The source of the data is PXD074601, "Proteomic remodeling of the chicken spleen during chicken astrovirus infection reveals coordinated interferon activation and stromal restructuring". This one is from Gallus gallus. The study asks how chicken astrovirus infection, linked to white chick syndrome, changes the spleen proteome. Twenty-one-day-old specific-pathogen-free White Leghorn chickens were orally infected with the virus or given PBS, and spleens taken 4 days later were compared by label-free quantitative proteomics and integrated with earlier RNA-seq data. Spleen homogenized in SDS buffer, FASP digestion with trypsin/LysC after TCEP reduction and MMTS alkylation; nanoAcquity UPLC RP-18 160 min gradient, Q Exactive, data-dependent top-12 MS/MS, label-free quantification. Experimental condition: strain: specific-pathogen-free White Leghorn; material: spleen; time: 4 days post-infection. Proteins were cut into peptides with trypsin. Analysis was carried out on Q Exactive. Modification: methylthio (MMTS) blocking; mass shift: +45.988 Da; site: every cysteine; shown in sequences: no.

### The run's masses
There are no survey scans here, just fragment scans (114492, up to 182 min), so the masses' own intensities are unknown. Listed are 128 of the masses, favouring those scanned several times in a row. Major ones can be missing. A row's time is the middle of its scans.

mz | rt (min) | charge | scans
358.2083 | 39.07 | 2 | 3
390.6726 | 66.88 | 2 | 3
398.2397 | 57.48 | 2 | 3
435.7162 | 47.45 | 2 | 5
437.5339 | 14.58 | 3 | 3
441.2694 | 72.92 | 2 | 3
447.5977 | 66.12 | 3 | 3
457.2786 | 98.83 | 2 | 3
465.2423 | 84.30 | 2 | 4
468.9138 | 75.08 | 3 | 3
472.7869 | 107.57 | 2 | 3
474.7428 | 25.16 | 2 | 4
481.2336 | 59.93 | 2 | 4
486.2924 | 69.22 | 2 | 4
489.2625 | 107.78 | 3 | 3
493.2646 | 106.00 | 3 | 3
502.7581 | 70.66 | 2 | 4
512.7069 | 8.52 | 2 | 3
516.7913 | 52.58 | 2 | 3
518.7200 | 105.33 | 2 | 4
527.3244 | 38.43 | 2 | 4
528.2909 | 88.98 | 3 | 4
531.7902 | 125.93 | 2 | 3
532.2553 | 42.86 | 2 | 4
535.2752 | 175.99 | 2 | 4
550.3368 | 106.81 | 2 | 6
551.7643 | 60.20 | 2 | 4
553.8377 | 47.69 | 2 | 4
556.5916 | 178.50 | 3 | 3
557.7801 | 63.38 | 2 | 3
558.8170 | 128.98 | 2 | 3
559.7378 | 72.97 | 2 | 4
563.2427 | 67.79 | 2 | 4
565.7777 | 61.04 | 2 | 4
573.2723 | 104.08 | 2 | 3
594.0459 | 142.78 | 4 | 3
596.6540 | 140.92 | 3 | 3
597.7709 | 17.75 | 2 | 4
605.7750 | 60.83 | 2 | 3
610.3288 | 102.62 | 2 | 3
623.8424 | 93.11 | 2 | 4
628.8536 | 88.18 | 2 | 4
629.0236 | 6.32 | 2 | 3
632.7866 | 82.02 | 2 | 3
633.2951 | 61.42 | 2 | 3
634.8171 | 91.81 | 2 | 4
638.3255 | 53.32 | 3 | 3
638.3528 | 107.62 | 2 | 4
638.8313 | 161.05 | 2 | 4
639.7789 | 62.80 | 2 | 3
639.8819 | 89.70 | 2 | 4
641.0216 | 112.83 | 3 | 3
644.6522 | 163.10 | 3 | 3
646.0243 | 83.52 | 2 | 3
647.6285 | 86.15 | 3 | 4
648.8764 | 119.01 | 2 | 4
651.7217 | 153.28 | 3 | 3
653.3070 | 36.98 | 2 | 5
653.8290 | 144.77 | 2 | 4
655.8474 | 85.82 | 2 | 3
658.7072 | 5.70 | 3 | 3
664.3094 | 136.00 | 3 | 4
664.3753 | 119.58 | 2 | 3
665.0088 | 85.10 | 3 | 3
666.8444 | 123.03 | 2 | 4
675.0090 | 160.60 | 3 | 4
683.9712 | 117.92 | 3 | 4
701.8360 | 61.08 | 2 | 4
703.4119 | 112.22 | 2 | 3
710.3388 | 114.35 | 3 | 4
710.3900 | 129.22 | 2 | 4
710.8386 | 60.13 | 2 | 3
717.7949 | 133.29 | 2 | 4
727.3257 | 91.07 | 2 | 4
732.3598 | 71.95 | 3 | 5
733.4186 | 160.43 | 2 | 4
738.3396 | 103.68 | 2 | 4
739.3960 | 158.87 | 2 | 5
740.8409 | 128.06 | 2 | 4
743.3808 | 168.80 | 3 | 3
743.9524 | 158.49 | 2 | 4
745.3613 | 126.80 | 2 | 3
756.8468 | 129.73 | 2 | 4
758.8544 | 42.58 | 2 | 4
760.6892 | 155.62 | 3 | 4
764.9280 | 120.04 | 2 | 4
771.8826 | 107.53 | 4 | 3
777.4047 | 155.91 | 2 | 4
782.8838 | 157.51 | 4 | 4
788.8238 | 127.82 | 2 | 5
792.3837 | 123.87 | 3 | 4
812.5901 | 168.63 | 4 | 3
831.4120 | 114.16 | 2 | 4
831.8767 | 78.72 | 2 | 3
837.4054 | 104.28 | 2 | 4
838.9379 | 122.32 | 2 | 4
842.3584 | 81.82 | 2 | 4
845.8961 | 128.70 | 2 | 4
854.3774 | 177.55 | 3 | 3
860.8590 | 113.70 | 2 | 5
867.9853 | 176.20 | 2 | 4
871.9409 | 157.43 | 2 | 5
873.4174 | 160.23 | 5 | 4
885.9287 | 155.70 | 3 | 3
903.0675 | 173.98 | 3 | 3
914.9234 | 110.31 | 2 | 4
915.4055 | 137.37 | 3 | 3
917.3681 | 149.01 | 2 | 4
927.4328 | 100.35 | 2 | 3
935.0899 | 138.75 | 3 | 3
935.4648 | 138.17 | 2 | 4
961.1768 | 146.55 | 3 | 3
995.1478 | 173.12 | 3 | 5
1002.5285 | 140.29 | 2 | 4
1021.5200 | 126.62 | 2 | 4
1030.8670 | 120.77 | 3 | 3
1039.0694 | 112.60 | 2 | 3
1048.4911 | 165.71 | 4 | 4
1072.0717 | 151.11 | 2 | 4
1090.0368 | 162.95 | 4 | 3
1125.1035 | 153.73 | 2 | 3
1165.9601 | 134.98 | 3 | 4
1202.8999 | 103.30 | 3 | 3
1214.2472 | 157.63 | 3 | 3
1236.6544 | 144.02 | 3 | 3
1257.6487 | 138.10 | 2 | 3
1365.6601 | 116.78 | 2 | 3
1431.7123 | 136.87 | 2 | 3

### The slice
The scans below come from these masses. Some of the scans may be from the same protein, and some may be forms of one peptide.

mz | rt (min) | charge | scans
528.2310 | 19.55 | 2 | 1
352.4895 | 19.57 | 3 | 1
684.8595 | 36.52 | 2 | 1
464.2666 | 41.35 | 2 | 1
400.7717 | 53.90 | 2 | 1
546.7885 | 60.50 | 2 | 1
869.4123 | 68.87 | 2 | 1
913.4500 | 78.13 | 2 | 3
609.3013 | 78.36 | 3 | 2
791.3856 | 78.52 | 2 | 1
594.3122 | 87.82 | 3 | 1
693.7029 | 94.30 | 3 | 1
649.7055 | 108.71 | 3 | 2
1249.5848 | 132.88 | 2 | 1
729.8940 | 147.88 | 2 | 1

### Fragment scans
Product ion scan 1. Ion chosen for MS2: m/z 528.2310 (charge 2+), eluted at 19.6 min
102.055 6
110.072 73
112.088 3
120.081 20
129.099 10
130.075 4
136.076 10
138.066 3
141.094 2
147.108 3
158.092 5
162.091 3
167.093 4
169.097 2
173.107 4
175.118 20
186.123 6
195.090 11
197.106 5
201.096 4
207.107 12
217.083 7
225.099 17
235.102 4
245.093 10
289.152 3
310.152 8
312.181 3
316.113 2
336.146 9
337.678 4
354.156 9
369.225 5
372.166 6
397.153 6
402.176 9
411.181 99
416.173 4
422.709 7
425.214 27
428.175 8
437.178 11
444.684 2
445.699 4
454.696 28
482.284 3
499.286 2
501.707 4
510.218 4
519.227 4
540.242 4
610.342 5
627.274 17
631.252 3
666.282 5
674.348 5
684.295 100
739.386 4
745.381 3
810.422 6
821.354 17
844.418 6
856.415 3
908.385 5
Fragment ions: y1 +R at 175.118; y3 +YS at 425.214; y4 +D at 540.242; y5 +S at 627.274; y6 +G at 684.295; y7 +H at 821.354; y7²⁺ at 411.181; y8 +S at 908.385; y8²⁺ at 454.696; b3 +FSH at 372.166; b6 +GSD at 631.252; y1-NH3 at 158.092; y6-H2O at 666.282; y7-H2O²⁺ at 402.176; b3-H2O at 354.156; parent-H2O²⁺ at 519.227; int(HG-CO) at 167.093; int(HG) at 195.090; int(SH) at 225.099; imm. H at 110.072; imm. R-NH3 at 112.088; imm. F at 120.081; imm. Y at 136.076
Match: FSHGSDYSR, probability 0.99
Protein: SAFB-like transcription modulator (SLTM, A0A8V0ZSL6)

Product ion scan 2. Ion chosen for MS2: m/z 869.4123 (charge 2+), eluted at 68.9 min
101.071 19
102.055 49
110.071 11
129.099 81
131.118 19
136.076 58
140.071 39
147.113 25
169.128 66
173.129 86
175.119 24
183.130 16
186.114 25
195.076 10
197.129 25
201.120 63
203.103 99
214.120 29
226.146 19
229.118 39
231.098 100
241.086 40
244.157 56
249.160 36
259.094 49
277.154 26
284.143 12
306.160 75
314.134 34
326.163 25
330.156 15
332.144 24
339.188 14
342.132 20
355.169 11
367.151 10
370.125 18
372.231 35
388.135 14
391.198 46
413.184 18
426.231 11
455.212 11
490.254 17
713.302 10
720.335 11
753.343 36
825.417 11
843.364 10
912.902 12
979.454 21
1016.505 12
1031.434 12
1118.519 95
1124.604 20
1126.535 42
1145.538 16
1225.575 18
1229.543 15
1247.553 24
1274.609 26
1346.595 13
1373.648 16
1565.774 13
Fragment ions: y1 +K at 147.113; y4 +DVE at 490.254; y6 +TE at 720.335; y11 at 1247.553; b2 +YL at 277.154; b3 +N at 391.198; b10 at 1118.519; y11-H2O at 1229.543; a2 at 249.160; imm. E at 102.055; imm. Y at 136.076
Match: YLNVEPAETTEDVEK picked at isotope +1, probability 0.99
Protein: SAFB-like transcription modulator (SLTM, A0A8V0ZSL6)

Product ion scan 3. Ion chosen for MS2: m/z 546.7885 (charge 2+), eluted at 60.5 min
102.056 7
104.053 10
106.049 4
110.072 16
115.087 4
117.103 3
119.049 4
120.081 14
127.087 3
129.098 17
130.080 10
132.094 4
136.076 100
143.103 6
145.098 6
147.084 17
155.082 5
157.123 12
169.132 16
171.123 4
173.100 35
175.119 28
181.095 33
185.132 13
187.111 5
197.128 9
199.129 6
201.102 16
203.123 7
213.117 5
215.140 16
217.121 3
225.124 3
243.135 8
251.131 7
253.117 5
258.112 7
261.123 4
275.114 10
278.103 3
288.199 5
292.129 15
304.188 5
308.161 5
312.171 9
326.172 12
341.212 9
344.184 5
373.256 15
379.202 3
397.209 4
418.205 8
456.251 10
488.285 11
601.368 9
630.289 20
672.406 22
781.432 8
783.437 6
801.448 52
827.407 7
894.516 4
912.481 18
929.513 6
Fragment ions: y1 +R at 175.119; y3 +VV at 373.256; y4 +D at 488.285; y5 +L at 601.368; y6 +A at 672.406; y7 +E at 801.448; y8 +Q at 929.513; b2 +YQ at 292.129; y7-H2O at 783.437; y8-NH3 at 912.481; y8-H2O²⁺ at 456.251; imm. E at 102.056; imm. Y at 136.076
Match: YQEALDVVR, probability 0.99
Protein: N-alpha-acetyltransferase 25, NatB auxiliary subunit (NAA25, A0A1D5P768)

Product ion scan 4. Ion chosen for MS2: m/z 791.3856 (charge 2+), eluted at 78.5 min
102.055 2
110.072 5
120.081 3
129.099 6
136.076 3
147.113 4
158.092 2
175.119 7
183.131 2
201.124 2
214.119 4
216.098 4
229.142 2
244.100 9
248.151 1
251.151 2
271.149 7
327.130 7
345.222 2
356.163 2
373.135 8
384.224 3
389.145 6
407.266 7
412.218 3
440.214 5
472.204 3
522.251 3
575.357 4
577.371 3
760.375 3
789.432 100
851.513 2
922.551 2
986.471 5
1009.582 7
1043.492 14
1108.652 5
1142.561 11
Fragment ions: y1 +R at 175.119; y3 +VA at 345.222; y6 +HYD at 760.375; y8 +PE at 986.471; y9 +G at 1043.492; y9²⁺ at 522.251; y10 +V at 1142.561; b3 +DPN at 327.130; b4 +I at 440.214; y1-NH3 at 158.092; a4 at 412.218; int(NIVG) at 384.224; imm. E at 102.055; imm. H at 110.072; imm. Y at 136.076
Match: DPNIVGPEHYDVAR, probability 0.99
Protein: ATP synthase F(1) complex catalytic subunit beta, mitochondrial (ATP5F1B, Q5ZLC5)

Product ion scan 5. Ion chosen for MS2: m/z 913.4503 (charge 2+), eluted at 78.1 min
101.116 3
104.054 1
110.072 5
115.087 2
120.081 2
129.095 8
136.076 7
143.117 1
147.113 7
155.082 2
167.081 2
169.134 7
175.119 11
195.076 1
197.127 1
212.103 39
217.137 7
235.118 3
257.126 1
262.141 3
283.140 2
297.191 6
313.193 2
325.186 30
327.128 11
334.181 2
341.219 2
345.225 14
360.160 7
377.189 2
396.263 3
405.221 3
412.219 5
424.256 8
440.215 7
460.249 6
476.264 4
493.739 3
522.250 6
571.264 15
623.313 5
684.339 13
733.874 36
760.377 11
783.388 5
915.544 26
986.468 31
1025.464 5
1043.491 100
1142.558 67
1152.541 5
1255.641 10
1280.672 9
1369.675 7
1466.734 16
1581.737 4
Against scan 4, this peptide measures about 244.13 Da heavier. Shared peaks include scan 4's y1, y3, y6, y8, y9, y9²⁺ and y10. Shifted by that mass: that scan's b3 to 571.264 (b5 here), b4 to 684.339 (b6 here).
Fragment ions: y1 +R at 175.119; y3 +VA at 345.225; y4 +D at 460.249; y5 +Y at 623.313; y6 +H at 760.377; y8 +PE at 986.468; y8²⁺ at 493.739; y9 +G at 1043.491; y9²⁺ at 522.250; y10 +V at 1142.558; y11 +I at 1255.641; y12 +N at 1369.675; y13 +P at 1466.734; y13²⁺ at 733.874; b3 +IMD at 360.160; b5 +PN at 571.264; b6 +I at 684.339; a2 at 217.137; int(GP) at 155.082; int(PN) at 212.103; int(PNI) at 325.186; int(DPN) at 327.128; int(PNIV) at 424.256; int(DPNI) at 440.215; imm. M at 104.054; imm. H at 110.072; imm. Y at 136.076
Match: IMDPNIVGPEHYDVAR, probability 0.99
Protein: ATP synthase F(1) complex catalytic subunit beta, mitochondrial (ATP5F1B, Q5ZLC5)

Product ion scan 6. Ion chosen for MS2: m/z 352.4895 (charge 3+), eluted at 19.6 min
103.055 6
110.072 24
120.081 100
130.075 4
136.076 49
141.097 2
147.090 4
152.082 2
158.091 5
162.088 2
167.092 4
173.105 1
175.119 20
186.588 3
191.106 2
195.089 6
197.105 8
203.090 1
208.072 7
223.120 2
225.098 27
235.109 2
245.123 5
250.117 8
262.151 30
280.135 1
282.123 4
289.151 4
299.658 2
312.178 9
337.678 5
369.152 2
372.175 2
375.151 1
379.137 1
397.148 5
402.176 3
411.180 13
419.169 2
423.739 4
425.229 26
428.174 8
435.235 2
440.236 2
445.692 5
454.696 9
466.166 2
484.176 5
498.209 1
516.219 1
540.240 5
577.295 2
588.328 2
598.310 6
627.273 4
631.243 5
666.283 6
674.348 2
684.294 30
The same neutral mass as scan 1, in a different charge state and at about the same time. The peaks in common include scan 1's b6, y1, y4, y5, y6, y7²⁺ and y8²⁺.
Fragment ions: y1 +R at 175.119; y2 +S at 262.151; y4 +DY at 540.240; y5 +S at 627.273; y6 +G at 684.294; y7²⁺ +H at 411.180; y8²⁺ +S at 454.696; b2 +FS at 235.109; b3²⁺ +H at 186.588; b5 +GS at 516.219; b6 +D at 631.243; y1-NH3 at 158.091; y2-NH3 at 245.123; y6-H2O at 666.283; y7-H2O²⁺ at 402.176; y8-H2O²⁺ at 445.692; b5-H2O at 498.209; int(HG-CO) at 167.092; int(HG) at 195.089; int(SH-CO) at 197.105; int(SH) at 225.098; int(SHGS) at 369.152; int(HGSD) at 397.148; imm. H at 110.072; imm. F at 120.081; imm. Y at 136.076
Match: FSHGSDYSR, probability 0.99
Protein: SAFB-like transcription modulator (SLTM, A0A8V0ZSL6)

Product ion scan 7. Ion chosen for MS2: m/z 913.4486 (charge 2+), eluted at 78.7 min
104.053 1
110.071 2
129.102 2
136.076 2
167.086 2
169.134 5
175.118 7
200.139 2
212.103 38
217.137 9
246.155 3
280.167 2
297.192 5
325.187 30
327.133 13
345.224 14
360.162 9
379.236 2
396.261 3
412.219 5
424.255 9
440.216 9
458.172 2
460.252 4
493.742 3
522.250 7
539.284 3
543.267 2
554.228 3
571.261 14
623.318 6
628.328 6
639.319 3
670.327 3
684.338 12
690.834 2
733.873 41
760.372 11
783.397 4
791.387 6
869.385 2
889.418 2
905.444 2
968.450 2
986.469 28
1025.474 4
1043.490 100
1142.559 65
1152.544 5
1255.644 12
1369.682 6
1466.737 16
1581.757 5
The same precursor as scan 5. The peaks in common include that scan's y8²⁺, y9, y9²⁺, y10, y11, y12, y13 and y13²⁺.
Fragment ions: y1 +R at 175.118; y2 +A at 246.155; y3 +V at 345.224; y4 +D at 460.252; y5 +Y at 623.318; y6 +H at 760.372; y7 +E at 889.418; y8 +P at 986.469; y8²⁺ at 493.742; y9 +G at 1043.490; y9²⁺ at 522.250; y10 +V at 1142.559; y11 +I at 1255.644; y11²⁺ at 628.328; y12 +N at 1369.682; y13 +P at 1466.737; y13²⁺ at 733.873; y14 +D at 1581.757; y14²⁺ at 791.387; b3 +IMD at 360.162; b5 +PN at 571.261; b6 +I at 684.338; y8-H2O at 968.450; y9-H2O at 1025.474; b5-NH3 at 554.228; a2 at 217.137; int(PN) at 212.103; int(PNI) at 325.187; int(PNIV) at 424.255; int(DPNI) at 440.216; int(MDPN) at 458.172; imm. M at 104.053; imm. H at 110.071; imm. Y at 136.076
Match: IMDPNIVGPEHYDVAR, probability 0.99
Protein: ATP synthase F(1) complex catalytic subunit beta, mitochondrial (ATP5F1B, Q5ZLC5)

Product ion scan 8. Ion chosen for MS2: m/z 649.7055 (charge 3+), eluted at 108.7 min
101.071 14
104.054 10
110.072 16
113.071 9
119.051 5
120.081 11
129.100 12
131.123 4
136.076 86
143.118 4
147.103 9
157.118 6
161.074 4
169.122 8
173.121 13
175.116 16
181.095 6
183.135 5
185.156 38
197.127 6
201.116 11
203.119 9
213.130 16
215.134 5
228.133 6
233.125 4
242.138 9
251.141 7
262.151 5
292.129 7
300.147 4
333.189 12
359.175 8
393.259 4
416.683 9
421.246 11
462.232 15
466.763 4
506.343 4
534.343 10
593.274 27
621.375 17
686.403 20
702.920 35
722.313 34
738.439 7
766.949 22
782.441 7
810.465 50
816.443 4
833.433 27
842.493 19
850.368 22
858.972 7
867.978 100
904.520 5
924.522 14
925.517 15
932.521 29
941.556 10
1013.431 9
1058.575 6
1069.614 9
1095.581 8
Fragment ions: y9 at 925.517; y13²⁺ at 702.920; y14²⁺ +A at 738.439; y15²⁺ +G at 766.949; y16²⁺ +S at 810.465; y17²⁺ +D at 867.978; y18²⁺ +L at 924.522; y17-H2O²⁺ at 858.972
Match: VLDSGAPIRIPVGPETLGR, probability 0.90
Protein: ATP synthase F(1) complex catalytic subunit beta, mitochondrial (ATP5F1B, Q5ZLC5)

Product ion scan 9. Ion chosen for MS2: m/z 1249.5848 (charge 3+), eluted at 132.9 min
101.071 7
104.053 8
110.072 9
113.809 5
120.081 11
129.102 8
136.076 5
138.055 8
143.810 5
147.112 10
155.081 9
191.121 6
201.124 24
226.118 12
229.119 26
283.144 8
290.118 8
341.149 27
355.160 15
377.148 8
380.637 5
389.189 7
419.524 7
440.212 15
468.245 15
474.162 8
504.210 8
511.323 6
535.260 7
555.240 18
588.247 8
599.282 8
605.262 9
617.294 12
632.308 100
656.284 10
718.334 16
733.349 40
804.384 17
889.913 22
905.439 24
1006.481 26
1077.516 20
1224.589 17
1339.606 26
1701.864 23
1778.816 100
Fragment ions: none
Match: no peptide assigned

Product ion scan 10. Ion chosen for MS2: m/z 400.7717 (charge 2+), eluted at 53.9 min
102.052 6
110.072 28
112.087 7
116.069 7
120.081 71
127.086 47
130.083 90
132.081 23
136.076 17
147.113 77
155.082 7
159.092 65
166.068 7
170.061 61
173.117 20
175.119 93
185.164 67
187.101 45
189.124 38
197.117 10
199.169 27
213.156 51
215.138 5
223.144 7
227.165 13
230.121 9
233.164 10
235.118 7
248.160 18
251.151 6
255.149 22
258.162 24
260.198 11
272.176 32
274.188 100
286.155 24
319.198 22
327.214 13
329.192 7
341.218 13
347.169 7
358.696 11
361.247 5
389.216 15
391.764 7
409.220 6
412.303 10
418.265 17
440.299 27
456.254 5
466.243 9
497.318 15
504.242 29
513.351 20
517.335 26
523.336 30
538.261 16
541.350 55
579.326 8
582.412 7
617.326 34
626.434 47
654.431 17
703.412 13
Fragment ions: none
Match: unassigned

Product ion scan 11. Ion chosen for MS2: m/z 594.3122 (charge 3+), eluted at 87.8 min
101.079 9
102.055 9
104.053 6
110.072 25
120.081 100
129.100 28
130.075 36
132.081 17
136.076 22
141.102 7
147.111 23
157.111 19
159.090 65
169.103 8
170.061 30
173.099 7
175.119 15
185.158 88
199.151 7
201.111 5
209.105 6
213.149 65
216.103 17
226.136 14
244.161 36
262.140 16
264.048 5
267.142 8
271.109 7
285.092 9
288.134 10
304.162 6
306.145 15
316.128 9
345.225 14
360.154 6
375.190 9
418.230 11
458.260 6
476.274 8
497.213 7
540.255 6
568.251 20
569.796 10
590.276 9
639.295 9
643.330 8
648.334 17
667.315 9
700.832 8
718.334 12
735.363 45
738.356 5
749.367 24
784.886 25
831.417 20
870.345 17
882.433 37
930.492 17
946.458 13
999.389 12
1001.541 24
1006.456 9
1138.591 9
Fragment ions: y1 +K at 147.111; y4 +SSP at 418.230; y6 +GD at 590.276; y7 +Q at 718.334; y8 +I at 831.417; y9 +V at 930.492; y10 +A at 1001.541; y11 +H at 1138.591; y11²⁺ at 569.796; y12²⁺ +F at 643.330; y13²⁺ +D at 700.832; y14²⁺ +P at 749.367; y15²⁺ +A at 784.886; y1-H2O at 129.100; int(PDF) at 360.154; int(PDFH) at 497.213; int(PDFHA) at 568.251; int(PDFHAV) at 667.315; imm. H at 110.072; imm. F at 120.081
Match: VLAPDFHAVIQGDSSPK, probability 0.99
Protein: FAST kinase domain-containing protein 4 (TBRG4, A0A8V1AC66)
Looks chimeric with: TGFFSSTDLGR/2 at m/z 594.29, with y1 at 175.119; b3 at 306.145; y3 at 345.225; y7 at 735.363; y8 at 882.433

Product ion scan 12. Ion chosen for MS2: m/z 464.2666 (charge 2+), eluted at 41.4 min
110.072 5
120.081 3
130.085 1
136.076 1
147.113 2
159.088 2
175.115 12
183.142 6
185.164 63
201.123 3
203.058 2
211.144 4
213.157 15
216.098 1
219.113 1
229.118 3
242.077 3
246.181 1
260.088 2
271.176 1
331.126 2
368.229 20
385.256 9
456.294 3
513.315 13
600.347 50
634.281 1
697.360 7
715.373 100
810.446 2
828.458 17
Fragment ions: y3 +PIR at 385.256; y4 +A at 456.294; y5 +G at 513.315; y6 +S at 600.347; y7 +D at 715.373; y8 +L at 828.458; b2 +VL at 213.157; y2-NH3 at 271.176; y3-NH3 at 368.229; y7-H2O at 697.360; y8-H2O at 810.446; a2 at 185.164; int(LD-CO) at 201.123; int(PI) at 211.144; int(SGA) at 216.098; int(LD) at 229.118; int(DSG-H2O) at 242.077; int(DSG) at 260.088; int(DSGA) at 331.126
Match: VLDSGAPIR, probability 0.99
Protein: ATP synthase F(1) complex catalytic subunit beta, mitochondrial (ATP5F1B, Q5ZLC5)

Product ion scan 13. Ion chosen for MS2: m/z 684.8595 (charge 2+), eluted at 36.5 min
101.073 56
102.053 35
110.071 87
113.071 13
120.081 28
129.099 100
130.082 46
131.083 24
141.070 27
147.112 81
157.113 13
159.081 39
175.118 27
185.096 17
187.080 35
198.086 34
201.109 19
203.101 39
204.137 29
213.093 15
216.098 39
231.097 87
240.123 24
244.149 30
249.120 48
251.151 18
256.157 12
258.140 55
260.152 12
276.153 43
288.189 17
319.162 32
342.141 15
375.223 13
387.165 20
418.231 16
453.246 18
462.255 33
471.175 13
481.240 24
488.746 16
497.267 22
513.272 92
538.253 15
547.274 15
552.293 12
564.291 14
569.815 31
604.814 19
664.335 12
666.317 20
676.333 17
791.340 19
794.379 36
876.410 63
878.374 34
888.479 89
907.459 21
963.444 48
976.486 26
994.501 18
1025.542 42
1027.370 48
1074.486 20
Fragment ions: y1 +K at 147.112; y2 +E at 276.153; y3 +V at 375.223; y4 +S at 462.255; y8 at 888.479; y9 +H at 1025.542; y9²⁺ at 513.272; y10²⁺ +L at 569.815; b2 +TE at 231.097; b4 +LH at 481.240; b5 +G at 538.253; b6 +Q at 666.317; b7 +Q at 794.379; b8 +I at 907.459; b9 +S at 994.501; y2-H2O at 258.140; b9-H2O at 976.486; b9-H2O²⁺ at 488.746; a2 at 203.101; a4 at 453.246; int(LH) at 251.151; imm. E at 102.053; imm. H at 110.071
Match: TELHGQQISVEK, probability 0.99
Protein: SAFB-like transcription modulator (SLTM, A0A8V0ZSL6)

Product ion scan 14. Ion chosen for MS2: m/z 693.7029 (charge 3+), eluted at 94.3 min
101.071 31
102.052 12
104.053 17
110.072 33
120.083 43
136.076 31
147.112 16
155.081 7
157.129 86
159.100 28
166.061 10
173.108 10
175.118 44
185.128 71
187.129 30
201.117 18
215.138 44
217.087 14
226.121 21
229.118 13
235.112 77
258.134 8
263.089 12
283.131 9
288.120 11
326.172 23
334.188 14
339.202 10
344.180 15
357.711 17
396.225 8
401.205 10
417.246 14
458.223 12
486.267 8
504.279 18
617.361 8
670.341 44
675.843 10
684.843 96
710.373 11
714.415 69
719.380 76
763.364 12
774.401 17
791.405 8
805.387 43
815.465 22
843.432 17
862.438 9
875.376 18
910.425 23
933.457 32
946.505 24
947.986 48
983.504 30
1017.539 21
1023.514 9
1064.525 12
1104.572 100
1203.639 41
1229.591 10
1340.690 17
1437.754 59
Fragment ions: y1 +R at 175.118; y4 +EVT at 504.279; y5 +I at 617.361; y6 +P at 714.415; y6²⁺ at 357.711; y7 +T at 815.465; y8 +M at 946.505; y9 +A at 1017.539; y10 +S at 1104.572; y11 +V at 1203.639; y12 +H at 1340.690; y13 +P at 1437.754; y13²⁺ at 719.380; y17²⁺ at 947.986; y18²⁺ +A at 983.504; b2 +IA at 185.128; b4 +TD at 401.205; y4-H2O at 486.267; y13-H2O²⁺ at 710.373; y14-H2O²⁺ at 774.401; int(QP) at 226.121; int(DL) at 229.118; int(ATD) at 288.120; int(PHV) at 334.188; int(LQP) at 339.202; int(TDLQ) at 458.223; imm. Q at 101.071; imm. M at 104.053; imm. H at 110.072
Match: IATDLQPHVSAMTPIEVTR, probability 0.99
Protein: FAST kinase domain-containing protein 4 (TBRG4, A0A8V1AC66)

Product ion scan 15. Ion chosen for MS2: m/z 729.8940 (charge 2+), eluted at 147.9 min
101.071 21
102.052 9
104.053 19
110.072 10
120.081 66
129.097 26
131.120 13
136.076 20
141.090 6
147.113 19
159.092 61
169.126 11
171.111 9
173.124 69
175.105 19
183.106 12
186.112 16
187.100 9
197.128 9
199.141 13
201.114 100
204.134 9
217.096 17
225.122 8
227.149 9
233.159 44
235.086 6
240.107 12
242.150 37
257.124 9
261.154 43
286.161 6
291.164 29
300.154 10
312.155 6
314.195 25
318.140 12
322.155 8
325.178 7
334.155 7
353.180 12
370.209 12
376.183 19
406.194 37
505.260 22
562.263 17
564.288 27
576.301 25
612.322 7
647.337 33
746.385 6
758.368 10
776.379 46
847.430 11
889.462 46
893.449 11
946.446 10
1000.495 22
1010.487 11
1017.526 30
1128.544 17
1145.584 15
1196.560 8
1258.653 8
Fragment ions: y1 +K at 147.113; y2 +G at 204.134; y3 +S at 291.164; y4 +D at 406.194; y5 +V at 505.260; y6 +A at 576.301; y7 +A at 647.337; y8 +E at 776.379; y9 +L at 889.462; y10 +Q at 1017.526; y11 +Q at 1145.584; y12 +L at 1258.653; y8-H2O at 758.368; y10-NH3 at 1000.495; y11-NH3 at 1128.544; y11-H2O²⁺ at 564.288; int(AAV) at 242.150; int(LQQ) at 370.209; imm. Q at 101.071
Match: SLLQQLEAAVDSGK, probability 0.99
Protein: N-alpha-acetyltransferase 25, NatB auxiliary subunit (NAA25, A0A1D5P768)

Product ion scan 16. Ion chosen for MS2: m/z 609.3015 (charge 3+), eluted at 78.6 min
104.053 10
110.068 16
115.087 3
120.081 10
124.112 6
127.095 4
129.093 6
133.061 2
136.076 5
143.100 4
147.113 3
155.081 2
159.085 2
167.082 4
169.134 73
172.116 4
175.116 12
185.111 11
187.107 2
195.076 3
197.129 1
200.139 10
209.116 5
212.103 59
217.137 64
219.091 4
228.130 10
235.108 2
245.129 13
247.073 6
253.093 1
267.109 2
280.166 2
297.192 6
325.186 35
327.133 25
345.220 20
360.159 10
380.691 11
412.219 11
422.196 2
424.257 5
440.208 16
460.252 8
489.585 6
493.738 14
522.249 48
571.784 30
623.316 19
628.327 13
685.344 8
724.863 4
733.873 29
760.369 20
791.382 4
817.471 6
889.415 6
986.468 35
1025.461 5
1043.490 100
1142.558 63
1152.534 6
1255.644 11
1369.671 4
Same neutral mass as scan 7, in a different charge state and at about the same time. Shared peaks include that scan's y8²⁺, y9, y9²⁺, y10, y11, y11²⁺, y13²⁺ and y14²⁺.
Fragment ions: y4 at 460.252; y5 +Y at 623.316; y6 +H at 760.369; y6²⁺ at 380.691; y7 +E at 889.415; y8 +P at 986.468; y8²⁺ at 493.738; y9 +G at 1043.490; y9²⁺ at 522.249; y10 +V at 1142.558; y10²⁺ at 571.784; y11 +I at 1255.644; y11²⁺ at 628.327; y12²⁺ +N at 685.344; y13²⁺ +P at 733.873; y13³⁺ at 489.585; y14²⁺ +D at 791.382; b2 +IM at 245.129; b3 +D at 360.159; y13-H2O²⁺ at 724.863; a2 at 217.137; int(GP) at 155.081; int(PN) at 212.103; int(MD) at 247.073; int(EH) at 267.109; int(PNI) at 325.186; int(DPN) at 327.133; int(PNIV) at 424.257; imm. M at 104.053; imm. Y at 136.076
Match: IMDPNIVGPEHYDVAR, probability 0.99
Protein: ATP synthase F(1) complex catalytic subunit beta, mitochondrial (ATP5F1B, Q5ZLC5)

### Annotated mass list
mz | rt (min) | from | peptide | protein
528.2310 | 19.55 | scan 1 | FSHGSDYSR | SLTM
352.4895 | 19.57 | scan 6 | FSHGSDYSR | SLTM
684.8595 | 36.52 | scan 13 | TELHGQQISVEK | SLTM
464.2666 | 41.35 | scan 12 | VLDSGAPIR | ATP5F1B
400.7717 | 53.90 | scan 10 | unlabelled | -
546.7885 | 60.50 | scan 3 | YQEALDVVR | NAA25
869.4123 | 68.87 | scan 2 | YLNVEPAETTEDVEK picked at isotope +1 | SLTM
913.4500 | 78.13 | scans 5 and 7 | IMDPNIVGPEHYDVAR | ATP5F1B
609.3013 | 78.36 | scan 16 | IMDPNIVGPEHYDVAR | ATP5F1B
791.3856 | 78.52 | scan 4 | DPNIVGPEHYDVAR | ATP5F1B
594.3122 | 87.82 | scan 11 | VLAPDFHAVIQGDSSPK | TBRG4
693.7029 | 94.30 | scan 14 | IATDLQPHVSAMTPIEVTR | TBRG4
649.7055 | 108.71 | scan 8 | VLDSGAPIRIPVGPETLGR | ATP5F1B
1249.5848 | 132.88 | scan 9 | unlabelled | -
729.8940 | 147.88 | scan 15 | SLLQQLEAAVDSGK | NAA25

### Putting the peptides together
- Scans 1, 2, 6 and 13: 3 peptides of SAFB-like transcription modulator (SLTM, A0A8V0ZSL6). These scans cover residues 159-173, 455-466 and 760-768 of its 1036 residues.
- Scans 3 and 15: 2 peptides of N-alpha-acetyltransferase 25, NatB auxiliary subunit (NAA25, A0A1D5P768). These scans cover residues 209-217 and 729-742 of its 972 residues.
- Scans 4, 5, 7, 8, 12 and 16: 4 peptides of ATP synthase F(1) complex catalytic subunit beta, mitochondrial (ATP5F1B, Q5ZLC5). These scans cover residues 130-148 and 412-427 of its 533 residues.
- Scans 11 and 14: 2 peptides of FAST kinase domain-containing protein 4 (TBRG4, A0A8V1AC66). These scans cover residues 320-338 and 434-450 of its 634 residues.